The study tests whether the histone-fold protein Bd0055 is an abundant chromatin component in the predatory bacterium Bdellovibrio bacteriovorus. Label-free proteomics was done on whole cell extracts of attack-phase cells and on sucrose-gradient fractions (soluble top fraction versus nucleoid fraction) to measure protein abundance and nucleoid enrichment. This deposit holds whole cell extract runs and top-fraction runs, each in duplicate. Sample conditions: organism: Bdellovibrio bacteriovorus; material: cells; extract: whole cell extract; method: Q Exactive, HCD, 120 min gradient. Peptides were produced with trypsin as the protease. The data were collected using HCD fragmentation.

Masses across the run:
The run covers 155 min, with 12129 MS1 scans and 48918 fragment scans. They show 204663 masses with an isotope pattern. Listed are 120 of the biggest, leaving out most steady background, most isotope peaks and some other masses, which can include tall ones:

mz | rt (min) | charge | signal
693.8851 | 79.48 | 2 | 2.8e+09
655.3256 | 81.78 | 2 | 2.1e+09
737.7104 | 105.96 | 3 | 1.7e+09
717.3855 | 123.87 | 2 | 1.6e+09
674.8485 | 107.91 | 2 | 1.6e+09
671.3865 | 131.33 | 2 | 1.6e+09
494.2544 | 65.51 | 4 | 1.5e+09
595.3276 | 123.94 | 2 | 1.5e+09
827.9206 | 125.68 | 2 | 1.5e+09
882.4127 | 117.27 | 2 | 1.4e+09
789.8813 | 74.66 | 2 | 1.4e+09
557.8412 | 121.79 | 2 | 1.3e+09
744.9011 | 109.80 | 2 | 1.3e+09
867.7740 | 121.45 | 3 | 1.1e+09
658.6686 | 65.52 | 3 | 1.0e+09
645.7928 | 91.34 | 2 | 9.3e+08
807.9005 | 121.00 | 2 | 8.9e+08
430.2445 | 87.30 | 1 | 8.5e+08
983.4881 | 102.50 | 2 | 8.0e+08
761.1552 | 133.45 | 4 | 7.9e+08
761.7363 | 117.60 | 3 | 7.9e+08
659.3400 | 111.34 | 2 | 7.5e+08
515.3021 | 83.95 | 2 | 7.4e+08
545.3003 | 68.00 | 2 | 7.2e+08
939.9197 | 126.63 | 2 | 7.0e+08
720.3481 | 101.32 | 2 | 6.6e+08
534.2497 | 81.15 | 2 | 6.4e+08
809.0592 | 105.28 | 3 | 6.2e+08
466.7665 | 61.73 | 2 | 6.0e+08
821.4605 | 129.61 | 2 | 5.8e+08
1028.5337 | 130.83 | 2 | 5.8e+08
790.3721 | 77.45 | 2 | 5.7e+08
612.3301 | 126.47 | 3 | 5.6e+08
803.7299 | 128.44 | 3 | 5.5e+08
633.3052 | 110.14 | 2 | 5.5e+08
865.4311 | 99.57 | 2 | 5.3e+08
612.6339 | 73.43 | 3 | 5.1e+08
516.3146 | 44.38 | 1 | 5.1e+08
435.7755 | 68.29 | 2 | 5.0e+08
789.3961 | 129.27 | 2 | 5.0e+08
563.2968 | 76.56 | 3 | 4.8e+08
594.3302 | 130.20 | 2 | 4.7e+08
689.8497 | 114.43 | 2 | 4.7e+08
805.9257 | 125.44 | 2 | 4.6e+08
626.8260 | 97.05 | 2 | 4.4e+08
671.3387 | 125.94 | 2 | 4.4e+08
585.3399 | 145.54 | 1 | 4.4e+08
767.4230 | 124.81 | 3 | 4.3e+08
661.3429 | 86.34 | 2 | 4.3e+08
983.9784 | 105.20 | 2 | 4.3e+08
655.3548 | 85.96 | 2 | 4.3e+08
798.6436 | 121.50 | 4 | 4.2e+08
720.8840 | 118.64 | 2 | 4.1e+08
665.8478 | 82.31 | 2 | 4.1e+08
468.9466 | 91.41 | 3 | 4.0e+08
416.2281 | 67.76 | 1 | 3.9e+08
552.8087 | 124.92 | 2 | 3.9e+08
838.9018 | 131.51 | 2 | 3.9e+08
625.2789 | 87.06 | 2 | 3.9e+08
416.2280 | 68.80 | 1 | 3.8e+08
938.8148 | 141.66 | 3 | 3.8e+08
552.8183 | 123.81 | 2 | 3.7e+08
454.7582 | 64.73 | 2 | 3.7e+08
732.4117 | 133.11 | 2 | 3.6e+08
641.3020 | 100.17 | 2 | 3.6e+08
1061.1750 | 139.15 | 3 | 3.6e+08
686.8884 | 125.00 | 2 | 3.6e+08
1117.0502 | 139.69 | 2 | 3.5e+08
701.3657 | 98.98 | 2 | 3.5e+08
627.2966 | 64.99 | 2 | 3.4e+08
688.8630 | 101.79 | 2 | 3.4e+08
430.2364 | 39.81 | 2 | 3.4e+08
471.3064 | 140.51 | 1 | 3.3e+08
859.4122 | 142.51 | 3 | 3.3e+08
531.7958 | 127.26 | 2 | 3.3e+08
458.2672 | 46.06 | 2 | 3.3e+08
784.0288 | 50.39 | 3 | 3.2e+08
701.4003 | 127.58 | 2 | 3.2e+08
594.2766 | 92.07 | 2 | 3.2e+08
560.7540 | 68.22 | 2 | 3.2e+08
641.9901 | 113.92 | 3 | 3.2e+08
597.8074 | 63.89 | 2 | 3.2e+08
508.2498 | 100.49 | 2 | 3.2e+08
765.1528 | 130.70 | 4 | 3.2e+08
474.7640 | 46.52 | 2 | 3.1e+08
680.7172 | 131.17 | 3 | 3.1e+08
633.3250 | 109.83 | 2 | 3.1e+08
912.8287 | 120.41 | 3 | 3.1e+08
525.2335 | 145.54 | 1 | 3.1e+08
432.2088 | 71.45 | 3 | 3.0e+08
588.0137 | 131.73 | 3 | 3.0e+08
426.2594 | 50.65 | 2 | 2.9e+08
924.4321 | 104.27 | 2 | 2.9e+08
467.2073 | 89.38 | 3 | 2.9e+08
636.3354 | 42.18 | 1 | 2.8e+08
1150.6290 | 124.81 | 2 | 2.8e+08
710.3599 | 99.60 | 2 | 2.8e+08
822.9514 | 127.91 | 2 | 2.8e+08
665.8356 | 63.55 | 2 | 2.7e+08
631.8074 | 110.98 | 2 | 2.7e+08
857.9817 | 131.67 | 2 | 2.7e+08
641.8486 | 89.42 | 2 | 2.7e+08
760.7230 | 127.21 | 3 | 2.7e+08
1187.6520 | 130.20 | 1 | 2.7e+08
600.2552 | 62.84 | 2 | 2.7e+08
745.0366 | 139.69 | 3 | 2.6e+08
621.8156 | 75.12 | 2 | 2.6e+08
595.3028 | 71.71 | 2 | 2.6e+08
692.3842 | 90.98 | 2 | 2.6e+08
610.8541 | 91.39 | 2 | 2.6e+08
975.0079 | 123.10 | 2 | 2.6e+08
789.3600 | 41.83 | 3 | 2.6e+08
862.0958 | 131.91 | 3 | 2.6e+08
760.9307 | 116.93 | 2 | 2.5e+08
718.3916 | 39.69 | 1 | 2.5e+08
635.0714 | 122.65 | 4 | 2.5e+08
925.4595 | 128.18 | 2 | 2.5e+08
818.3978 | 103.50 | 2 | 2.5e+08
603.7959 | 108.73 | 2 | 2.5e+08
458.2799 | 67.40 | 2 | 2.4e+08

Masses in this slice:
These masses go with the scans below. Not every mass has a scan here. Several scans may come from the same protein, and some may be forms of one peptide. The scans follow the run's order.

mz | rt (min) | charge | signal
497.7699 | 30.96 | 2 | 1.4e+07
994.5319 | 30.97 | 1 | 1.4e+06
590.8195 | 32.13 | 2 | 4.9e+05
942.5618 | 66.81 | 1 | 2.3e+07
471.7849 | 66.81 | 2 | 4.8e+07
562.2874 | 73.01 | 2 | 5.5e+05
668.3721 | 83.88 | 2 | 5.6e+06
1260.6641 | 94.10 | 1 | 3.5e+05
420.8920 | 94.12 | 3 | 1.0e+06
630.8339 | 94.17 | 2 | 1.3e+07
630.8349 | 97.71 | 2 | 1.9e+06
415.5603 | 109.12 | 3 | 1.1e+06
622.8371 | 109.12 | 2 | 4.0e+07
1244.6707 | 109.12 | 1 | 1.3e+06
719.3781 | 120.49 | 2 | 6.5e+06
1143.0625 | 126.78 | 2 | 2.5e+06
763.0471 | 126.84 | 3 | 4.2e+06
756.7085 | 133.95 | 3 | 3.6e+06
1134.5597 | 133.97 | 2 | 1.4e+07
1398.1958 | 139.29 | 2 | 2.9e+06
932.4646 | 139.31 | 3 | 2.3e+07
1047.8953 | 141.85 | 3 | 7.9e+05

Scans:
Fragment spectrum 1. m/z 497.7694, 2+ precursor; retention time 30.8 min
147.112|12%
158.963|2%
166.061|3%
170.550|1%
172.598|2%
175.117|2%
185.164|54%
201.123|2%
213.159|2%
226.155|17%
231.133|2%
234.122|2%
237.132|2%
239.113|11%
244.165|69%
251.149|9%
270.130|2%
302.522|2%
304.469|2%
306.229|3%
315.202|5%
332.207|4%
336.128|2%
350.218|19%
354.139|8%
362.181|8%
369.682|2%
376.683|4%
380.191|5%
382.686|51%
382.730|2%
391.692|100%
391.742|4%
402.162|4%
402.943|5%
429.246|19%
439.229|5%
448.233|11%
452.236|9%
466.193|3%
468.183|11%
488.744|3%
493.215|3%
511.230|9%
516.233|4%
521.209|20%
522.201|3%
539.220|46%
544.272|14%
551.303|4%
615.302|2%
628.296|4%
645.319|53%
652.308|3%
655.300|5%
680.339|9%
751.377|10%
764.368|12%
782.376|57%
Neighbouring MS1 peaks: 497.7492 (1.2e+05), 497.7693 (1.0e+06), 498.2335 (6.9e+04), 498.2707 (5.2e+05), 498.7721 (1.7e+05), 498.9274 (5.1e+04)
Peak annotations: 147.112 [y1+]; 244.165 [y2+]; 315.202 [y3+]; 429.246 [y4+]; 544.272 [y5+]; 645.319 [y6+]; 782.376 [y7+]; 391.692 [y7++]; 448.233 [y8++]; 213.159 [b2+]; 350.218 [b3+]; 680.339 [b6+]; 751.377 [b7+]; 226.155 [y2-H2O+]; 628.296 [y6-NH3+]; 764.368 [y7-H2O+]; 382.686 [y7-H2O++]; 439.229 [y8-H2O++]; 332.207 [b3-H2O+]; 185.164 [a2+]; 239.113 [internal HT]; 251.149 [internal IH]; 336.128 [internal HTD-H2O]; 354.139 [internal HTD]; 402.162 [internal TDNA]; 468.183 [internal HTDN]
Possible sequences:
* VIHTDNAPK (99%)
Source protein: Putative translation initiation inhibitor (tdcF, Q6MM76)

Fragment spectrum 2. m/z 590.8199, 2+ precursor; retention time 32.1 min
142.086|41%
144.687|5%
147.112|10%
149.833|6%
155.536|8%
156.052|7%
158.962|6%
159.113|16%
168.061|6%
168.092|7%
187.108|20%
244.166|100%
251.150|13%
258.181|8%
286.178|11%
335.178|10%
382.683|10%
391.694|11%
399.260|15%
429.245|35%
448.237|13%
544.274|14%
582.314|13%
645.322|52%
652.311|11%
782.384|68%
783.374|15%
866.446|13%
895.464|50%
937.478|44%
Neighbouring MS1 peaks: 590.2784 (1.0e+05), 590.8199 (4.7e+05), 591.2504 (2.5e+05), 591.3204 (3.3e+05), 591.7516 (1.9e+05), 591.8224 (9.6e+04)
Against scan 1, the neutral mass is about 186.10 Da heavier. Recurring here: that scan's y1+, y2+, y4+, y5+, y6+, y7+, y7++ and y8++. Moved by the same mass: scan 1's b2+ to 399.260 (b3+ here), b6+ to 866.446 (b7+ here), b7+ to 937.478 (b8+ here).
Peak annotations: 147.112 [y1+]; 244.166 [y2+]; 429.245 [y4+]; 544.274 [y5+]; 645.322 [y6+]; 782.384 [y7+]; 391.694 [y7++]; 895.464 [y8+]; 448.237 [y8++]; 286.178 [b2+]; 399.260 [b3+]; 866.446 [b7+]; 937.478 [b8+]; 159.113 [a1+]; 258.181 [a2+]; 582.314 [p-NH3++]; 251.150 [internal IH]
Possible sequences:
* K[Carboxymethyl]VIHTDNAPK (75%)
Source protein: Putative translation initiation inhibitor (tdcF, Q6MM76), if the peptide is right

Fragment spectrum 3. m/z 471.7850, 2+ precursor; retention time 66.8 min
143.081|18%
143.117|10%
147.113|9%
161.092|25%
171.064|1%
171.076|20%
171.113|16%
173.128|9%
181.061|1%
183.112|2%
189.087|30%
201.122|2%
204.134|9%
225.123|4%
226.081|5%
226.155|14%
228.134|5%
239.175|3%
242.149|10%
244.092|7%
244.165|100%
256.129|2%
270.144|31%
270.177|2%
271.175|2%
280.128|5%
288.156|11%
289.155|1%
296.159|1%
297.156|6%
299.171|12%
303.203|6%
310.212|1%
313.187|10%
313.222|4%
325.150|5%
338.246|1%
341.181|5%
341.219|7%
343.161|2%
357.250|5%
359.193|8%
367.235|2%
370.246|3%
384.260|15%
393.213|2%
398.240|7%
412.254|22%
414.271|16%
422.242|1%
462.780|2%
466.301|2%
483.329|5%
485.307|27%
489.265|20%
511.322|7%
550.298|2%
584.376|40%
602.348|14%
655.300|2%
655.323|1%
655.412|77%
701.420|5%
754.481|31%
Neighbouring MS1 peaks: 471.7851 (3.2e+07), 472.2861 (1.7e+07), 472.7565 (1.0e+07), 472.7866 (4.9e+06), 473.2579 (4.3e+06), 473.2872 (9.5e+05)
Peak annotations: 147.113 [y1+]; 244.165 [y2+]; 357.250 [y3+]; 414.271 [y4+]; 485.307 [y5+]; 584.376 [y6+]; 655.412 [y7+]; 754.481 [y8+]; 189.087 [b2+]; 288.156 [b3+]; 359.193 [b4+]; 226.155 [y2-H2O+]; 171.076 [b2-H2O+]; 270.144 [b3-H2O+]; 341.181 [b4-H2O+]; 161.092 [a2+]; 462.780 [p-H2O++]; 143.117 [internal VA-CO]; 171.113 [internal VA]; 173.128 [internal TV-CO]; 183.112 [internal TV-H2O]; 201.122 [internal TV]; 228.134 [internal VAG]; 242.149 [internal AVA]; 299.171 [internal AVAG]; 341.219 [internal VAVA]
Possible sequences:
* STVAVAGLPK (99%)
Source protein: Putative translation initiation inhibitor (tdcF, Q6MM76)
Likely co-fragmented peptide: ENVLGEVGK/2 at m/z 472.76, with 204.134 [y2+]; 244.092 [b2+]; 303.203 [y3+]; 343.161 [b3+]; 489.265 [y5+]; 602.348 [y6+]; 701.420 [y7+]

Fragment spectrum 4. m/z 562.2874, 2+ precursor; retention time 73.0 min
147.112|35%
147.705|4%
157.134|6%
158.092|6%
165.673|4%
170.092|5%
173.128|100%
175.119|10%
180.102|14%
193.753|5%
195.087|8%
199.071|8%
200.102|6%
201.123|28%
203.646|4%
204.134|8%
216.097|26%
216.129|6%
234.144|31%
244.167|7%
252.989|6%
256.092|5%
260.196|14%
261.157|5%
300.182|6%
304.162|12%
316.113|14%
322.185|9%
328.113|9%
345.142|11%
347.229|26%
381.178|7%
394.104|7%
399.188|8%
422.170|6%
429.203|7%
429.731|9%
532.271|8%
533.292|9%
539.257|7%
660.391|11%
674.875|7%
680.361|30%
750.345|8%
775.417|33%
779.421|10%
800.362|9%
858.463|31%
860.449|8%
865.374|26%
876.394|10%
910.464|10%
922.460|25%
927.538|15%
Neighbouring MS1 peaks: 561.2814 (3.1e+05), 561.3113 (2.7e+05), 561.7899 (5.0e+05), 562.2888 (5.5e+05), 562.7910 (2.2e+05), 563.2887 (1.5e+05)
Peak annotations: 147.112 [y1+]; 260.196 [y2+]; 533.292 [y5+]; 680.361 [y6+]; 779.421 [y7+]; 216.097 [b2+]; 345.142 [b3+]; 199.071 [b2-NH3+]; 328.113 [b3-NH3+]
Possible sequences:
* TNEVFTGDIK (99%)
Source protein: Putative translation initiation inhibitor (tdcF, Q6MM76)

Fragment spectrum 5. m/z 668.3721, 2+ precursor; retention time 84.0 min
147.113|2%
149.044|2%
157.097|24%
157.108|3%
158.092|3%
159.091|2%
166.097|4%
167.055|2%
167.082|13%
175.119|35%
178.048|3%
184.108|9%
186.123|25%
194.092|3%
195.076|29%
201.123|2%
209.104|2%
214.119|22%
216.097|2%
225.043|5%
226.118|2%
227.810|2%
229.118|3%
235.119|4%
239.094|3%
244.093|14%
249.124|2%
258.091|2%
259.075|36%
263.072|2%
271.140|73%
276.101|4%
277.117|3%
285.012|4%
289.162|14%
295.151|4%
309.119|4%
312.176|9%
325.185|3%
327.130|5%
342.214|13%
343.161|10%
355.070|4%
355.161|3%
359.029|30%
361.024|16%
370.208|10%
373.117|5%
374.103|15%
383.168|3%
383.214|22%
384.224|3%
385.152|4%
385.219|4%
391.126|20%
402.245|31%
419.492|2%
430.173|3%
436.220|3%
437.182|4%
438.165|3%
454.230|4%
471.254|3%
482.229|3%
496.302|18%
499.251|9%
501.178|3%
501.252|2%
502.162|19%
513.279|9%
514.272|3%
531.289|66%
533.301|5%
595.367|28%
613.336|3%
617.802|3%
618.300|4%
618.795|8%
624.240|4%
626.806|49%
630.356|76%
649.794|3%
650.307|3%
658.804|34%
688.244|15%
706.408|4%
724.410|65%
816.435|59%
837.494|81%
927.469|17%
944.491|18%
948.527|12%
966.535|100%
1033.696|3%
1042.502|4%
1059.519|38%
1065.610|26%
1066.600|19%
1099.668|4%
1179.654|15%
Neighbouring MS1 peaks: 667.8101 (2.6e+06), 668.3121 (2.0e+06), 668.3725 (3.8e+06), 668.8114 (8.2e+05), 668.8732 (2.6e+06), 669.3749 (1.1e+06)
Peak annotations: 175.119 [y1+]; 312.176 [y2+]; 383.214 [y3+]; 496.302 [y4+]; 595.367 [y5+]; 724.410 [y6+]; 837.494 [y7+]; 966.535 [y8+]; 1065.610 [y9+]; 533.301 [y9++]; 1179.654 [y10+]; 157.097 [b2+]; 271.140 [b3+]; 370.208 [b4+]; 499.251 [b5+]; 157.108 [y1-H2O+]; 158.092 [y1-NH3+]; 295.151 [y2-NH3+]; 706.408 [y6-H2O+]; 948.527 [y8-H2O+]; 482.229 [b5-NH3+]; 342.214 [a4+]; 471.254 [a5+]; 343.161 [internal NVE]
Possible sequences:
* GVNVEIEVIAHR (70%)
* GVNVEIEVLAHR (25%)
Source protein: Putative translation initiation inhibitor (tdcF, Q6MM76)
Likely co-fragmented peptide: QM[Oxidation]DQWVELNR/2 at m/z 667.81, with 276.101 [b2+]; 289.162 [y2+]; 391.126 [b3+]; 402.245 [y3+]; 531.289 [y4+]; 630.356 [y5+]; 816.435 [y6+]; 944.491 [y7+]; 1059.519 [y8+]

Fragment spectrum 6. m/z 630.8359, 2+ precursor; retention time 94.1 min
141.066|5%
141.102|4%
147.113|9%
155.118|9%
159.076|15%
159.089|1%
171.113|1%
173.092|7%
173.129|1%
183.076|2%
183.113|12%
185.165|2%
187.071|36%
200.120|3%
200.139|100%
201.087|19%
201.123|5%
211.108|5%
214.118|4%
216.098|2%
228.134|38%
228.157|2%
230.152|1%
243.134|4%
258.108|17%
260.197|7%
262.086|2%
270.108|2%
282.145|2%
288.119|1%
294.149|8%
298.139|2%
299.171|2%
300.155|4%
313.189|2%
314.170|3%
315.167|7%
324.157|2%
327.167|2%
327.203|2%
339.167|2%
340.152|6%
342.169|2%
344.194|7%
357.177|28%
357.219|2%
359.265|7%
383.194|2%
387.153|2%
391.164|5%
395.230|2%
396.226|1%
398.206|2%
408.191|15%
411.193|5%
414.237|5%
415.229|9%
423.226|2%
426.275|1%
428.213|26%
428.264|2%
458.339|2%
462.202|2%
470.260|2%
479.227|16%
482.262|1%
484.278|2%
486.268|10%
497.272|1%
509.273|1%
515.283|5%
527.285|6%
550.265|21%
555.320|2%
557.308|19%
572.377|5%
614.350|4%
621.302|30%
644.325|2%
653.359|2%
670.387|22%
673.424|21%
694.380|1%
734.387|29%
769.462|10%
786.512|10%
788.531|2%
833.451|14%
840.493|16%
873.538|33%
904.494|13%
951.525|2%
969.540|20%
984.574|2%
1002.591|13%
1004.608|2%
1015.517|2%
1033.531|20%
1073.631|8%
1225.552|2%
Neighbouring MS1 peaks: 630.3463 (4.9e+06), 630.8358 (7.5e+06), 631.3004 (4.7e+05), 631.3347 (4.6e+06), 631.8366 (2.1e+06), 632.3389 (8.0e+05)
Peak annotations: 147.113 [y1+]; 294.149 [y2+]; 408.191 [y3+]; 479.227 [y4+]; 550.265 [y5+]; 621.302 [y6+]; 734.387 [y7+]; 833.451 [y8+]; 904.494 [y9+]; 1033.531 [y10+]; 228.134 [b2+]; 357.177 [b3+]; 428.213 [b4+]; 527.285 [b5+]; 230.152 [y2-CH4SO+]; 344.194 [y3-CH4SO+]; 391.164 [y3-NH3+]; 415.229 [y4-CH4SO+]; 462.202 [y4-NH3+]; 486.268 [y5-CH4SO+]; 557.308 [y6-CH4SO+]; 670.387 [y7-CH4SO+]; 840.493 [y9-CH4SO+]; 969.540 [y10-CH4SO+]; 1015.517 [y10-H2O+]; 211.108 [b2-NH3+]; 339.167 [b3-H2O+]; 340.152 [b3-NH3+]; 509.273 [b5-H2O+]; 694.380 [b7-NH3+]; 200.139 [a2+]; 171.113 [internal AV]; 173.092 [internal EA-CO]; 183.076 [internal EA-H2O]; 201.087 [internal EA]; 214.118 [internal AAA]; 243.134 [internal IE]; 262.086 [internal NM[Oxidation]]; 282.145 [internal EAV-H2O]; 300.155 [internal EAV]; 314.170 [internal IEA]; 327.203 [internal LAAA]
Possible sequences:
* NIEAVLAAANM[Oxidation]K (99%)
Source protein: Putative translation initiation inhibitor (tdcF, Q6MM76)
Likely co-fragmented peptide: GEAESLTNVVLK/2 at m/z 630.35, with 187.071 [b2+]; 258.108 [b3+]; 260.197 [y2+]; 359.265 [y3+]; 387.153 [b4+]; 572.377 [y5+]; 673.424 [y6+]; 786.512 [y7+]; 873.538 [y8+]

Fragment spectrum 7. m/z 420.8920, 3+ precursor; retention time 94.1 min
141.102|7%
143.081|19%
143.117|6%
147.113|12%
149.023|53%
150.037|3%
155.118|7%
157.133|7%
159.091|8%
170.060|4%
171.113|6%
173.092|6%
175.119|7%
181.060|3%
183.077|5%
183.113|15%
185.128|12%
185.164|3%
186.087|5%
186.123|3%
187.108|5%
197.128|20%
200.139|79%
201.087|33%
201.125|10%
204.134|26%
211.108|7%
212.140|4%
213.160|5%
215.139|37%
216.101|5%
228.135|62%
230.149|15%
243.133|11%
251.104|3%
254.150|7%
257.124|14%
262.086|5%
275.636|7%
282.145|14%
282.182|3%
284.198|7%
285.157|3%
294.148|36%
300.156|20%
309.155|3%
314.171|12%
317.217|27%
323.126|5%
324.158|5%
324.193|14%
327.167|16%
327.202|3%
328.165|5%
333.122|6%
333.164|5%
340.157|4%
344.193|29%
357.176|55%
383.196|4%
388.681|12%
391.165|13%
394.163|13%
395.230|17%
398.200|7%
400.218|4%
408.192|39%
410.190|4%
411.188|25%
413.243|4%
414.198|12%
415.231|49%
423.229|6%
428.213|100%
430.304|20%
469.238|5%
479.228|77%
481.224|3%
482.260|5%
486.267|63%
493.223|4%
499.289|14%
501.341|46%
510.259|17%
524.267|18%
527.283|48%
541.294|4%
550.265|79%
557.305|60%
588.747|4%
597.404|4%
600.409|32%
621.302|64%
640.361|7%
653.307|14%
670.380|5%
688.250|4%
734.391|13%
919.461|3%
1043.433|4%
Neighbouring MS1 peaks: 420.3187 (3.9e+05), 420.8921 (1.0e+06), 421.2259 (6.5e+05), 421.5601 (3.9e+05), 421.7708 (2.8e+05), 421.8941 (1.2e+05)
The same neutral mass as scan 6, at another charge and at about the same time. Shared peaks include that scan's b5+, y1+, y2+, y3+, y4+, y5+, y6+ and y7+.
Peak annotations: 147.113 [y1+]; 294.148 [y2+]; 408.192 [y3+]; 479.228 [y4+]; 550.265 [y5+]; 275.636 [y5++]; 621.302 [y6+]; 734.391 [y7+]; 228.135 [b2+]; 357.176 [b3+]; 428.213 [b4+]; 527.283 [b5+]; 640.361 [b6+]; 230.149 [y2-CH4SO+]; 344.193 [y3-CH4SO+]; 391.165 [y3-NH3+]; 415.231 [y4-CH4SO+]; 486.267 [y5-CH4SO+]; 557.305 [y6-CH4SO+]; 211.108 [b2-NH3+]; 411.188 [b4-NH3+]; 510.259 [b5-NH3+]; 200.139 [a2+]; 400.218 [a4+]; 499.289 [a5+]; 143.081 [internal AA]; 143.117 [internal AV-CO]; 157.133 [internal LA-CO]; 171.113 [internal AV]; 173.092 [internal EA-CO]; 183.077 [internal EA-H2O]; 185.128 [internal LA]; 185.164 [internal VL-CO]; 186.087 [internal AN]; 201.087 [internal EA]; 213.160 [internal VL]; 215.139 [internal IE-CO]; 243.133 [internal IE]; 257.124 [internal AAN]; 262.086 [internal NM[Oxidation]]; 282.145 [internal EAV-H2O]; 284.198 [internal AVL]; 300.156 [internal EAV]; 314.171 [internal IEA]; 327.202 [internal LAAA]; 333.122 [internal ANM[Oxidation]]
Possible sequences:
* NIEAVLAAANM[Oxidation]K (99%)
Source protein: Putative translation initiation inhibitor (tdcF, Q6MM76)

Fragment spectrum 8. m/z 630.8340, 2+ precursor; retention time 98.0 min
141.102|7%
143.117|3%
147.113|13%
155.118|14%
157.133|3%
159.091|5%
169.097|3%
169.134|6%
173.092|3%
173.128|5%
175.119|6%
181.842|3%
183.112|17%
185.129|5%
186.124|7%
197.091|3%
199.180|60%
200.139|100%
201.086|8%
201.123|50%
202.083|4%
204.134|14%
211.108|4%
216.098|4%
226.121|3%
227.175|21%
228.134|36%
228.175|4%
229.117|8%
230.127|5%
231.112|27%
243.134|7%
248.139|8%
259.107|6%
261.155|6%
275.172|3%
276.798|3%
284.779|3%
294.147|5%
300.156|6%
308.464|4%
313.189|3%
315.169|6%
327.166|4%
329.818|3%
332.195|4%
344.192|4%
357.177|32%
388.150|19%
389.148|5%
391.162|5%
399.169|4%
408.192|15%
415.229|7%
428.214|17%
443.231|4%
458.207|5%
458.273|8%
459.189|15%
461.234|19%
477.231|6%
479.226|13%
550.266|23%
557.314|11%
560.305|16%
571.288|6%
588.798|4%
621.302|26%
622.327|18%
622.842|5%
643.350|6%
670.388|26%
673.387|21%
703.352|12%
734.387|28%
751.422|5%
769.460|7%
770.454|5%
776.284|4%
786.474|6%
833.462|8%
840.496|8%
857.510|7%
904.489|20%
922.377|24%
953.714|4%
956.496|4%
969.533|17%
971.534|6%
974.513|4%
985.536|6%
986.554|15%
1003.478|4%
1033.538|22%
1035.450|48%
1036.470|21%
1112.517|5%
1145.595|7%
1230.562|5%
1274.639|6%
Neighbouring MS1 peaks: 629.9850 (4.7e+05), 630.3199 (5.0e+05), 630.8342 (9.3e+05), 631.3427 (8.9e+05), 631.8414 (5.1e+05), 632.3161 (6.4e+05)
The same neutral mass as scan 7, at another charge, but 4 min later. Recurring here: that scan's b4+, y1+, y2+, y3+, y4+, y5+, y6+ and y7+.
Peak annotations: 147.113 [y1+]; 294.147 [y2+]; 408.192 [y3+]; 479.226 [y4+]; 550.266 [y5+]; 621.302 [y6+]; 734.387 [y7+]; 833.462 [y8+]; 904.489 [y9+]; 1033.538 [y10+]; 228.134 [b2+]; 357.177 [b3+]; 428.214 [b4+]; 344.192 [y3-CH4SO+]; 391.162 [y3-NH3+]; 415.229 [y4-CH4SO+]; 670.388 [y7-CH4SO+]; 769.460 [y8-CH4SO+]; 840.496 [y9-CH4SO+]; 969.533 [y10-CH4SO+]; 211.108 [b2-NH3+]; 200.139 [a2+]; 622.327 [p-NH3++]; 300.156 [internal EAV]
Possible sequences:
* NIEAVLAAANM[Oxidation]K (99%)
Source protein: Putative translation initiation inhibitor (tdcF, Q6MM76)

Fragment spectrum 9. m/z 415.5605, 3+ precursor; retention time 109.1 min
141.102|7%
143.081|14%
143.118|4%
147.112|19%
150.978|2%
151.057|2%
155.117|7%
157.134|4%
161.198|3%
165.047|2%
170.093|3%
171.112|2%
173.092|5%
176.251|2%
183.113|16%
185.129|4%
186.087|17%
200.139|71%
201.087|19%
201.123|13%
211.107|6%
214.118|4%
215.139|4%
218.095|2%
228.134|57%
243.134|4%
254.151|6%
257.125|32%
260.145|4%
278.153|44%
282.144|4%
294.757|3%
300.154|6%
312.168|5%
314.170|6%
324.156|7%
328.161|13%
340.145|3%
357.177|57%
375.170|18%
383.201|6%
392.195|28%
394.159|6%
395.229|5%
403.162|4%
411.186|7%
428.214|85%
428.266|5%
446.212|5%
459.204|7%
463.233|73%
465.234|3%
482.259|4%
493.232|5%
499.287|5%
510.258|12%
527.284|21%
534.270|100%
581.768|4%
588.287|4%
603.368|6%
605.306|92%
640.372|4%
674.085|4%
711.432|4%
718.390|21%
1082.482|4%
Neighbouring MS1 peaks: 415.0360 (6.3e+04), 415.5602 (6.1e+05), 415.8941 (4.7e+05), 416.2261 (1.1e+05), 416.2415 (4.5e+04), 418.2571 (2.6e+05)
Against scan 8, this peptide measures about 15.99 Da lighter. Recurring here: scan 8's b2+, b3+, b4+ and y1+. Moved by the same mass: scan 8's y2+ to 278.153, y3+ to 392.195, y4+ to 463.233, y5+ to 534.270, y6+ to 605.306.
Peak annotations: 147.112 [y1+]; 278.153 [y2+]; 392.195 [y3+]; 463.233 [y4+]; 534.270 [y5+]; 605.306 [y6+]; 718.390 [y7+]; 228.134 [b2+]; 357.177 [b3+]; 428.214 [b4+]; 527.284 [b5+]; 640.372 [b6+]; 260.145 [y2-H2O+]; 375.170 [y3-NH3+]; 211.107 [b2-NH3+]; 411.186 [b4-NH3+]; 510.258 [b5-NH3+]; 200.139 [a2+]; 499.287 [a5+]; 143.081 [internal AA]; 143.118 [internal AV-CO]; 157.134 [internal LA-CO]; 171.112 [internal AV]; 173.092 [internal EA-CO]; 185.129 [internal LA]; 186.087 [internal AN]; 201.087 [internal EA]; 214.118 [internal AAA]; 215.139 [internal IE-CO]; 243.134 [internal IE]; 257.125 [internal AAN]; 282.144 [internal EAV-H2O]; 300.154 [internal EAV]; 314.170 [internal IEA]; 328.161 [internal AAAN]
Possible sequences:
* NIEAVLAAANMK (99%)
Source protein: Putative translation initiation inhibitor (tdcF, Q6MM76)

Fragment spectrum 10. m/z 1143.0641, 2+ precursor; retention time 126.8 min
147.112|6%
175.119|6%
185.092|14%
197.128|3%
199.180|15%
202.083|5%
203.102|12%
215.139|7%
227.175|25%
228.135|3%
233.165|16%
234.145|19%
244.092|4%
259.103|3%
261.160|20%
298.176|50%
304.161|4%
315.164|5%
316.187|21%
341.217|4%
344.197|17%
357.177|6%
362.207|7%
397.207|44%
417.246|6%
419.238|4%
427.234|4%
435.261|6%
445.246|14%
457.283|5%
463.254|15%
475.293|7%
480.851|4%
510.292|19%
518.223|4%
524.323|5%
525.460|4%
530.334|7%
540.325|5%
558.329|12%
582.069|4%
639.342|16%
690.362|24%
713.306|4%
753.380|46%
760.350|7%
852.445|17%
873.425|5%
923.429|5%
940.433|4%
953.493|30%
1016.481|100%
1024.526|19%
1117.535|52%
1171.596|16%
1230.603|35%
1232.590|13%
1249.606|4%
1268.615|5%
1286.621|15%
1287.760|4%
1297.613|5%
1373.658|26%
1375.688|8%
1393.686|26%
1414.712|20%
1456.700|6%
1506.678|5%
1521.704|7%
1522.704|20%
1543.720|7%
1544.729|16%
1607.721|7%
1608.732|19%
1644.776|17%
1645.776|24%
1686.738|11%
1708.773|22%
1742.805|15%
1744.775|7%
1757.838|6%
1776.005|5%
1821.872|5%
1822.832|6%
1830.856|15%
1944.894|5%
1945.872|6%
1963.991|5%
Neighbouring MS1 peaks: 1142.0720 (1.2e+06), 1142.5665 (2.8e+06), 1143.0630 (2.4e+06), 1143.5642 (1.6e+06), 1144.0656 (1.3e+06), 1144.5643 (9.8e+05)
Peak annotations: 147.112 [y1+]; 234.145 [y2+]; 397.207 [y3+]; 510.292 [y4+]; 753.380 [y6+]; 852.445 [y7+]; 953.493 [y8+]; 1024.526 [y9+]; 1171.596 [y10+]; 1286.621 [y11+]; 1373.658 [y12+]; 1607.721 [y14+]; 1708.773 [y15+]; 1821.872 [y16+]; 203.102 [b2+]; 316.187 [b3+]; 463.254 [b4+]; 1645.776 [b15+]; 1268.615 [y11-H2O+]; 1456.700 [y13-CH4SO+]; 1543.720 [y14-CH4SO+]; 1644.776 [y15-CH4SO+]; 185.092 [b2-H2O+]; 298.176 [b3-H2O+]; 445.246 [b4-H2O+]; 558.329 [b5-H2O+]; 435.261 [a4+]; 197.128 [internal TI-H2O]; 215.139 [internal TI]; 233.165 [internal IF-CO]; 244.092 [internal NE]; 261.160 [internal IF]; 315.164 [internal TVN]; 344.197 [internal TIF-H2O]; 357.177 [internal NEI]; 362.207 [internal TIF]; 475.293 [internal TIFL]; 1544.729 [y14-CH4SO+ isotope]; 1608.732 [y14+ isotope]
Possible sequences:
* TTIFLTSM[Oxidation]SDFATVNEIYSK as its M+1 isotope (90%)
Source protein: Putative translation initiation inhibitor (tdcF, Q6MM76)

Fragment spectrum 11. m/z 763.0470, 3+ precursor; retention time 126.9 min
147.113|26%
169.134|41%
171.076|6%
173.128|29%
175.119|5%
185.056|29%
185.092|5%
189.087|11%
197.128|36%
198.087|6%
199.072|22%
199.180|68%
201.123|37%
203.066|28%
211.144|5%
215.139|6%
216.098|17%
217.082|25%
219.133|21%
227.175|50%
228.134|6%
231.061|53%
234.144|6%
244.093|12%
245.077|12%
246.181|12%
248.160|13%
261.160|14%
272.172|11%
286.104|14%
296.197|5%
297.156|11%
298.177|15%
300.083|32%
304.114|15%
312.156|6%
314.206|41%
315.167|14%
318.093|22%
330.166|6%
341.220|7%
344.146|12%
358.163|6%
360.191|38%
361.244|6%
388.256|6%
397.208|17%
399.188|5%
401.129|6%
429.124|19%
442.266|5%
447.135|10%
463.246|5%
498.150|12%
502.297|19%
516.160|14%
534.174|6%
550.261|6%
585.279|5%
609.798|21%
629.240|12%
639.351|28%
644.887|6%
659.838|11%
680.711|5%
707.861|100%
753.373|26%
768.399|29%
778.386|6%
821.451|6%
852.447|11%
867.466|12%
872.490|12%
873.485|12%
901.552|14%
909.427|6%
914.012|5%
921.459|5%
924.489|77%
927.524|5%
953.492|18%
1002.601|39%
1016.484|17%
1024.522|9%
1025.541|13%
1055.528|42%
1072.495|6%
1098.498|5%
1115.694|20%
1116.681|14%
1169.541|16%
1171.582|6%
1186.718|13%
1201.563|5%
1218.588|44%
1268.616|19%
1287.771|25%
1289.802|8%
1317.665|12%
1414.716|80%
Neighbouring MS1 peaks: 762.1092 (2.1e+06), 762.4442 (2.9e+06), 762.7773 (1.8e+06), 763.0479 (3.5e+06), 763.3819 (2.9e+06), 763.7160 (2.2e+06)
Peak annotations: 147.113 [y1+]; 234.144 [y2+]; 397.208 [y3+]; 753.373 [y6+]; 852.447 [y7+]; 953.492 [y8+]; 1024.522 [y9+]; 1171.582 [y10+]; 1268.616 [y11-H2O+]; 185.092 [b2-H2O+]; 298.177 [b3-H2O+]
Possible sequences:
* TTIFLTSM[Oxidation]SDFATVNEIYSK as its M+3 isotope (90%)
Source protein: Putative translation initiation inhibitor (tdcF, Q6MM76)

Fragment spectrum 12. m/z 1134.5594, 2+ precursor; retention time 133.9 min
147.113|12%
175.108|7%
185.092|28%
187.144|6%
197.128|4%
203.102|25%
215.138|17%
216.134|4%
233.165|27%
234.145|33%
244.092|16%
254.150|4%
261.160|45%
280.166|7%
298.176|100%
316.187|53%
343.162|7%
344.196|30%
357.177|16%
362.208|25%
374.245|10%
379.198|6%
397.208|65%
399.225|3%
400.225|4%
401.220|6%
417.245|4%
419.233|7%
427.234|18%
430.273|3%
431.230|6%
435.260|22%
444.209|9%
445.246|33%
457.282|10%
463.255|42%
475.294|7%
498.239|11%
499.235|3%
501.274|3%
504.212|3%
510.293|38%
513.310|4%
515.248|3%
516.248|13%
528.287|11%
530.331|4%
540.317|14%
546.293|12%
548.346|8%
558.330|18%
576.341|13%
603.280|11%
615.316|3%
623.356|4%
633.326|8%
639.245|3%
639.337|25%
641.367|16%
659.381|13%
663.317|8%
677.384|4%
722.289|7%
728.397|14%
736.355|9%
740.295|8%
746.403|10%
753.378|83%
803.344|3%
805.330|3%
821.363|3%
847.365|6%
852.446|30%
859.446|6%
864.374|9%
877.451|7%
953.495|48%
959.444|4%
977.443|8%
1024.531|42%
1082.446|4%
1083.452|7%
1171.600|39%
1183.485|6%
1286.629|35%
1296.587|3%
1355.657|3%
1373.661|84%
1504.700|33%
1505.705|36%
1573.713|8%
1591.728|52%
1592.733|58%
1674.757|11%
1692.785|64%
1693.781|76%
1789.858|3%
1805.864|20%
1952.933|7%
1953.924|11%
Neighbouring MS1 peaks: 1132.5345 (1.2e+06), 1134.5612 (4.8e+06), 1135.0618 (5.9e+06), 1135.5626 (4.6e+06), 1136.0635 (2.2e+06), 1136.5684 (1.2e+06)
Peak annotations: 147.113 [y1+]; 234.145 [y2+]; 397.208 [y3+]; 510.293 [y4+]; 639.337 [y5+]; 753.378 [y6+]; 852.446 [y7+]; 953.495 [y8+]; 1024.531 [y9+]; 1171.600 [y10+]; 1286.629 [y11+]; 1373.661 [y12+]; 1504.700 [y13+]; 1591.728 [y14+]; 1692.785 [y15+]; 1805.864 [y16+]; 1952.933 [y17+]; 203.102 [b2+]; 316.187 [b3+]; 463.255 [b4+]; 576.341 [b5+]; 677.384 [b6+]; 216.134 [y2-H2O+]; 379.198 [y3-H2O+]; 736.355 [y6-NH3+]; 1355.657 [y12-H2O+]; 1573.713 [y14-H2O+]; 1674.757 [y15-H2O+]; 185.092 [b2-H2O+]; 298.176 [b3-H2O+]; 445.246 [b4-H2O+]; 558.330 [b5-H2O+]; 659.381 [b6-H2O+]; 746.403 [b7-H2O+]; 877.451 [b8-H2O+]; 175.108 [a2+]; 435.260 [a4+]; 548.346 [a5+]; 187.144 [internal TI-CO]; 197.128 [internal TI-H2O]; 215.138 [internal TI]; 233.165 [internal IF-CO]; 244.092 [internal NE]; 261.160 [internal IF]; 343.162 [internal VNE]; 344.196 [internal TIF-H2O]; 357.177 [internal NEI]; 362.208 [internal TIF]; 374.245 [internal IFL]; 444.209 [internal TVNE]; 475.294 [internal TIFL]; 1505.705 [y13+ isotope]; 1592.733 [y14+ isotope]; 1693.781 [y15+ isotope]; 1953.924 [y17+ isotope]
Possible sequences:
* TTIFLTSMSDFATVNEIYSK (99%)
Source protein: Putative translation initiation inhibitor (tdcF, Q6MM76)

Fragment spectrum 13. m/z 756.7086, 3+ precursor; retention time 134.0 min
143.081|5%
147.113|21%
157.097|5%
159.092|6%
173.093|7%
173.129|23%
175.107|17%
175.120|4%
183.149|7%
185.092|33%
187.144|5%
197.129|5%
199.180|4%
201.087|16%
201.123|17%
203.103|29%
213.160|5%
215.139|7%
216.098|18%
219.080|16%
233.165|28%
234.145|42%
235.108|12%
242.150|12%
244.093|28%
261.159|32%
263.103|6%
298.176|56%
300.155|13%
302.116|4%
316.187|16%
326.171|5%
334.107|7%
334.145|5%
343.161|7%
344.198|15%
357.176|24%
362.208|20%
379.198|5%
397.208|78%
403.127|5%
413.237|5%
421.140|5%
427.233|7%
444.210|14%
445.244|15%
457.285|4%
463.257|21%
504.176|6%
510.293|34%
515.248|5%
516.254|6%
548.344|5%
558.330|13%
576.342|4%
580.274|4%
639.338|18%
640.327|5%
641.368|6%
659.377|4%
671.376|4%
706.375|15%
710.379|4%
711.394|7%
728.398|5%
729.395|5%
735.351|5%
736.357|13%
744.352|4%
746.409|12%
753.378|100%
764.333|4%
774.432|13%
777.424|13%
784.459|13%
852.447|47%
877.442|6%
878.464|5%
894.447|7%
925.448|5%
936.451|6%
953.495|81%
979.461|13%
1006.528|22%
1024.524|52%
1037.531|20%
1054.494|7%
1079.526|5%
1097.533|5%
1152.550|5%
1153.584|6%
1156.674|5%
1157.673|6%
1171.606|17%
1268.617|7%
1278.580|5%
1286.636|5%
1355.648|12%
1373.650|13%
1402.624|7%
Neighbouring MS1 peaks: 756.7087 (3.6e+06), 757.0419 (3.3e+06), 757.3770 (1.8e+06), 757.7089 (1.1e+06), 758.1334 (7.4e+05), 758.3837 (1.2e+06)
Same neutral mass as scan 12, in a different charge state and at about the same time. Recurring here: scan 12's y5+, y6+, y7+, y8+, y9+, y10+, y11+ and y12+.
Peak annotations: 147.113 [y1+]; 234.145 [y2+]; 397.208 [y3+]; 510.293 [y4+]; 639.338 [y5+]; 753.378 [y6+]; 852.447 [y7+]; 953.495 [y8+]; 1024.524 [y9+]; 1171.606 [y10+]; 1286.636 [y11+]; 1373.650 [y12+]; 203.103 [b2+]; 316.187 [b3+]; 463.257 [b4+]; 576.342 [b5+]; 1097.533 [b10+]; 379.198 [y3-H2O+]; 736.357 [y6-NH3+]; 1006.528 [y9-H2O+]; 1153.584 [y10-H2O+]; 1268.617 [y11-H2O+]; 1355.648 [y12-H2O+]; 185.092 [b2-H2O+]; 298.176 [b3-H2O+]; 445.244 [b4-H2O+]; 558.330 [b5-H2O+]; 659.377 [b6-H2O+]; 746.409 [b7-H2O+]; 877.442 [b8-H2O+]; 175.107 [a2+]; 548.344 [a5+]; 173.093 [internal AT]; 173.129 [internal TV-CO]; 187.144 [internal TI-CO]; 197.129 [internal TI-H2O]; 201.123 [internal TV]; 215.139 [internal TI]; 216.098 [internal NE-CO]; 219.080 [internal SM]; 233.165 [internal IF-CO]; 235.108 [internal DF-CO]; 244.093 [internal NE]; 261.159 [internal IF]; 263.103 [internal DF]; 334.107 [internal MSD]; 343.161 [internal VNE]; 344.198 [internal TIF-H2O]; 357.176 [internal NEI]; 362.208 [internal TIF]; 421.140 [internal SMSD]; 444.210 [internal TVNE]
Possible sequences:
* TTIFLTSMSDFATVNEIYSK (99%)
Source protein: Putative translation initiation inhibitor (tdcF, Q6MM76)

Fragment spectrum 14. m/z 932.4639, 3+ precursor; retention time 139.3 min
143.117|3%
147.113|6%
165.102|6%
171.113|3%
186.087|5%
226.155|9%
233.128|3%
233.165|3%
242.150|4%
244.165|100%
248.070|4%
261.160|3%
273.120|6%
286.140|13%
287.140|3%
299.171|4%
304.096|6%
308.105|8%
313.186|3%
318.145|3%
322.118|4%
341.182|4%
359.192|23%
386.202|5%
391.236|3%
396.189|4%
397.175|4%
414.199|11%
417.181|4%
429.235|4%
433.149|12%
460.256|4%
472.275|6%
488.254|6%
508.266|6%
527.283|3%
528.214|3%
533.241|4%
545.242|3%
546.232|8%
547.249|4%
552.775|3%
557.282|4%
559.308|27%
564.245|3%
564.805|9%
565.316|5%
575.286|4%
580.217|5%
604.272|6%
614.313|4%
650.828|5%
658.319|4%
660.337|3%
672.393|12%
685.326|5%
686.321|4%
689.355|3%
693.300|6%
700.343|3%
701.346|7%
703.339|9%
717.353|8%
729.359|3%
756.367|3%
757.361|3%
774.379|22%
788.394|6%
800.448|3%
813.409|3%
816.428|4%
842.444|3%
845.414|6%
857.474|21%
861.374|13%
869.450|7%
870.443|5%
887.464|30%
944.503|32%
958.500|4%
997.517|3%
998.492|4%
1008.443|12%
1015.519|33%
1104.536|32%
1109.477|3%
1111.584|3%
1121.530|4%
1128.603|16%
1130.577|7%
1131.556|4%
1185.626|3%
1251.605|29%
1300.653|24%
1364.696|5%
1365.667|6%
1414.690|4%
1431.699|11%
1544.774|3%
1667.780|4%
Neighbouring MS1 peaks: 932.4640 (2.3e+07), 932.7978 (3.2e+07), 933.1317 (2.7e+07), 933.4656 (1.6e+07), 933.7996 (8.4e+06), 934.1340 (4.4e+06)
Peak annotations: 147.113 [y1+]; 244.165 [y2+]; 359.192 [y3+]; 472.275 [y4+]; 559.308 [y5+]; 672.393 [y6+]; 800.448 [y7+]; 857.474 [y8+]; 429.235 [y8++]; 944.503 [y9+]; 1104.536 [y10+]; 552.775 [y10++]; 1251.605 [y11+]; 1364.696 [y12+]; 1667.780 [y15+]; 171.113 [b2+]; 488.254 [b5+]; 575.286 [b6+]; 703.339 [b7+]; 774.379 [b8+]; 887.464 [b9+]; 1015.519 [b10+]; 1128.603 [b11+]; 1185.626 [b12+]; 1300.653 [b13+]; 1431.699 [b14+]; 1544.774 [b15+]; 226.155 [y2-H2O+]; 341.182 [y3-H2O+]; 685.326 [b7-H2O+]; 686.321 [b7-NH3+]; 756.367 [b8-H2O+]; 869.450 [b9-H2O+]; 870.443 [b9-NH3+]; 997.517 [b10-H2O+]; 998.492 [b10-NH3+]; 1111.584 [b11-NH3+]; 143.117 [a2+]; 460.256 [a5+]; 186.087 [internal GQ]; 233.165 [internal LF-CO]; 242.150 [internal IQ]; 248.070 [internal C[Carbamidomethyl]S]; 261.160 [internal LF]; 273.120 [internal SGQ]; 286.140 [internal IGD]; 299.171 [internal QIG]; 304.096 [internal GDM]; 308.105 [internal FC[Carbamidomethyl]]; 313.186 [internal QAI]; 318.145 [internal GPY]; 386.202 [internal SGQI]; 414.199 [internal QIGD]; 417.181 [internal IGDM]; 433.149 [internal C[Carbamidomethyl]SGQ]; 547.249 [internal PYSQA]; 660.337 [internal PYSQAI]
Possible sequences:
* AVGPYSQAIQIGDMLFC[Carbamidomethyl]SGQISIDPK (99%)
Source protein: Putative translation initiation inhibitor (tdcF, Q6MM76)

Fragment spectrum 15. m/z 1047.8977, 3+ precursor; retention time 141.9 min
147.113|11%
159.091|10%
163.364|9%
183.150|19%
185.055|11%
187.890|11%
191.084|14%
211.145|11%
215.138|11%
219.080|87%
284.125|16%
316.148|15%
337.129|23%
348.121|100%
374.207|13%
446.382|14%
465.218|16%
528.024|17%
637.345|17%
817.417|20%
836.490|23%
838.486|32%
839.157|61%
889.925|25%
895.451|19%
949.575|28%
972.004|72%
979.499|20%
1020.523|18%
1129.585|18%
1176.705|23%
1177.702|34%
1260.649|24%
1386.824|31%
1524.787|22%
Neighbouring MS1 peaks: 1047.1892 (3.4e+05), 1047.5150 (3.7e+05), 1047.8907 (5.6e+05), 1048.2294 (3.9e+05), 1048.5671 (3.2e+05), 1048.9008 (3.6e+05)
Peak annotations: 147.113 [y1+]; 836.490 [y7+]; 949.575 [y8+]; 1176.705 [y11+]; 1386.824 [y13+]; 219.080 [b2+]; 348.121 [b3+]; 284.125 [b3-CH4SO+]; 191.084 [a2+]; 1177.702 [y11+ isotope]
Possible sequences:
* M[Oxidation]AELGTIGSSIAHELNNPLGGILSFTQLIK as its M+1 isotope (60%)
Source protein: histidine kinase (Bd3428, Q6MHV6), if the peptide is right

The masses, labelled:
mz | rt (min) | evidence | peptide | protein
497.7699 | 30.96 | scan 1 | VIHTDNAPK | tdcF
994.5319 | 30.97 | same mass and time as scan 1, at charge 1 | VIHTDNAPK | tdcF
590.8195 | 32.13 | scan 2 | K[Carboxymethyl]VIHTDNAPK (uncertain) | tdcF, if the peptide is right
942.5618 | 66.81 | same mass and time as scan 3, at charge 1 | STVAVAGLPK | tdcF
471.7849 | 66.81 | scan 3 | STVAVAGLPK | tdcF
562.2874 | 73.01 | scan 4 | TNEVFTGDIK | tdcF
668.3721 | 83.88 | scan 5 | GVNVEIEVIAHR (I or L uncertain) | tdcF
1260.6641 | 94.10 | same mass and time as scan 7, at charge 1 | NIEAVLAAANM[Oxidation]K | tdcF
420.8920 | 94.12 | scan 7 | NIEAVLAAANM[Oxidation]K | tdcF
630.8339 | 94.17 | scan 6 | NIEAVLAAANM[Oxidation]K | tdcF
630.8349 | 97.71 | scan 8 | NIEAVLAAANM[Oxidation]K | tdcF
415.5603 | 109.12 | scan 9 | NIEAVLAAANMK | tdcF
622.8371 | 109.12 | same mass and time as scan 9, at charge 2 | NIEAVLAAANMK | tdcF
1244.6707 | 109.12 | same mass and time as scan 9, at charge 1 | NIEAVLAAANMK | tdcF
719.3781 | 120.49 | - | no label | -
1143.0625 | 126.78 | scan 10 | TTIFLTSM[Oxidation]SDFATVNEIYSK as its M+1 isotope | tdcF
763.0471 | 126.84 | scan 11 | TTIFLTSM[Oxidation]SDFATVNEIYSK as its M+3 isotope | tdcF
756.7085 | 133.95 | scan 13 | TTIFLTSMSDFATVNEIYSK | tdcF
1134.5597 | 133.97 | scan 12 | TTIFLTSMSDFATVNEIYSK | tdcF
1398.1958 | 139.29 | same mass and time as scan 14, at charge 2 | AVGPYSQAIQIGDMLFC[Carbamidomethyl]SGQISIDPK | tdcF
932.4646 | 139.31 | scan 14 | AVGPYSQAIQIGDMLFC[Carbamidomethyl]SGQISIDPK | tdcF
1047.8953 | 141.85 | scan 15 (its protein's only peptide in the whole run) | M[Oxidation]AELGTIGSSIAHELNNPLGGILSFTQLIK as its M+1 isotope (uncertain) | histidine kinase (Q6MHV6), if the peptide is right (rests on one peptide)

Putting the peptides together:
- Scans 1, 3, 4, 5, 6, 7, 8, 9, 10, 11, 12, 13 and 14: 7 peptides of Putative translation initiation inhibitor (tdcF, Q6MM76). These scans cover residues 4-48, 57-68, 75-94 and 104-125 of its 125 residues. Scan 2 may belong here too.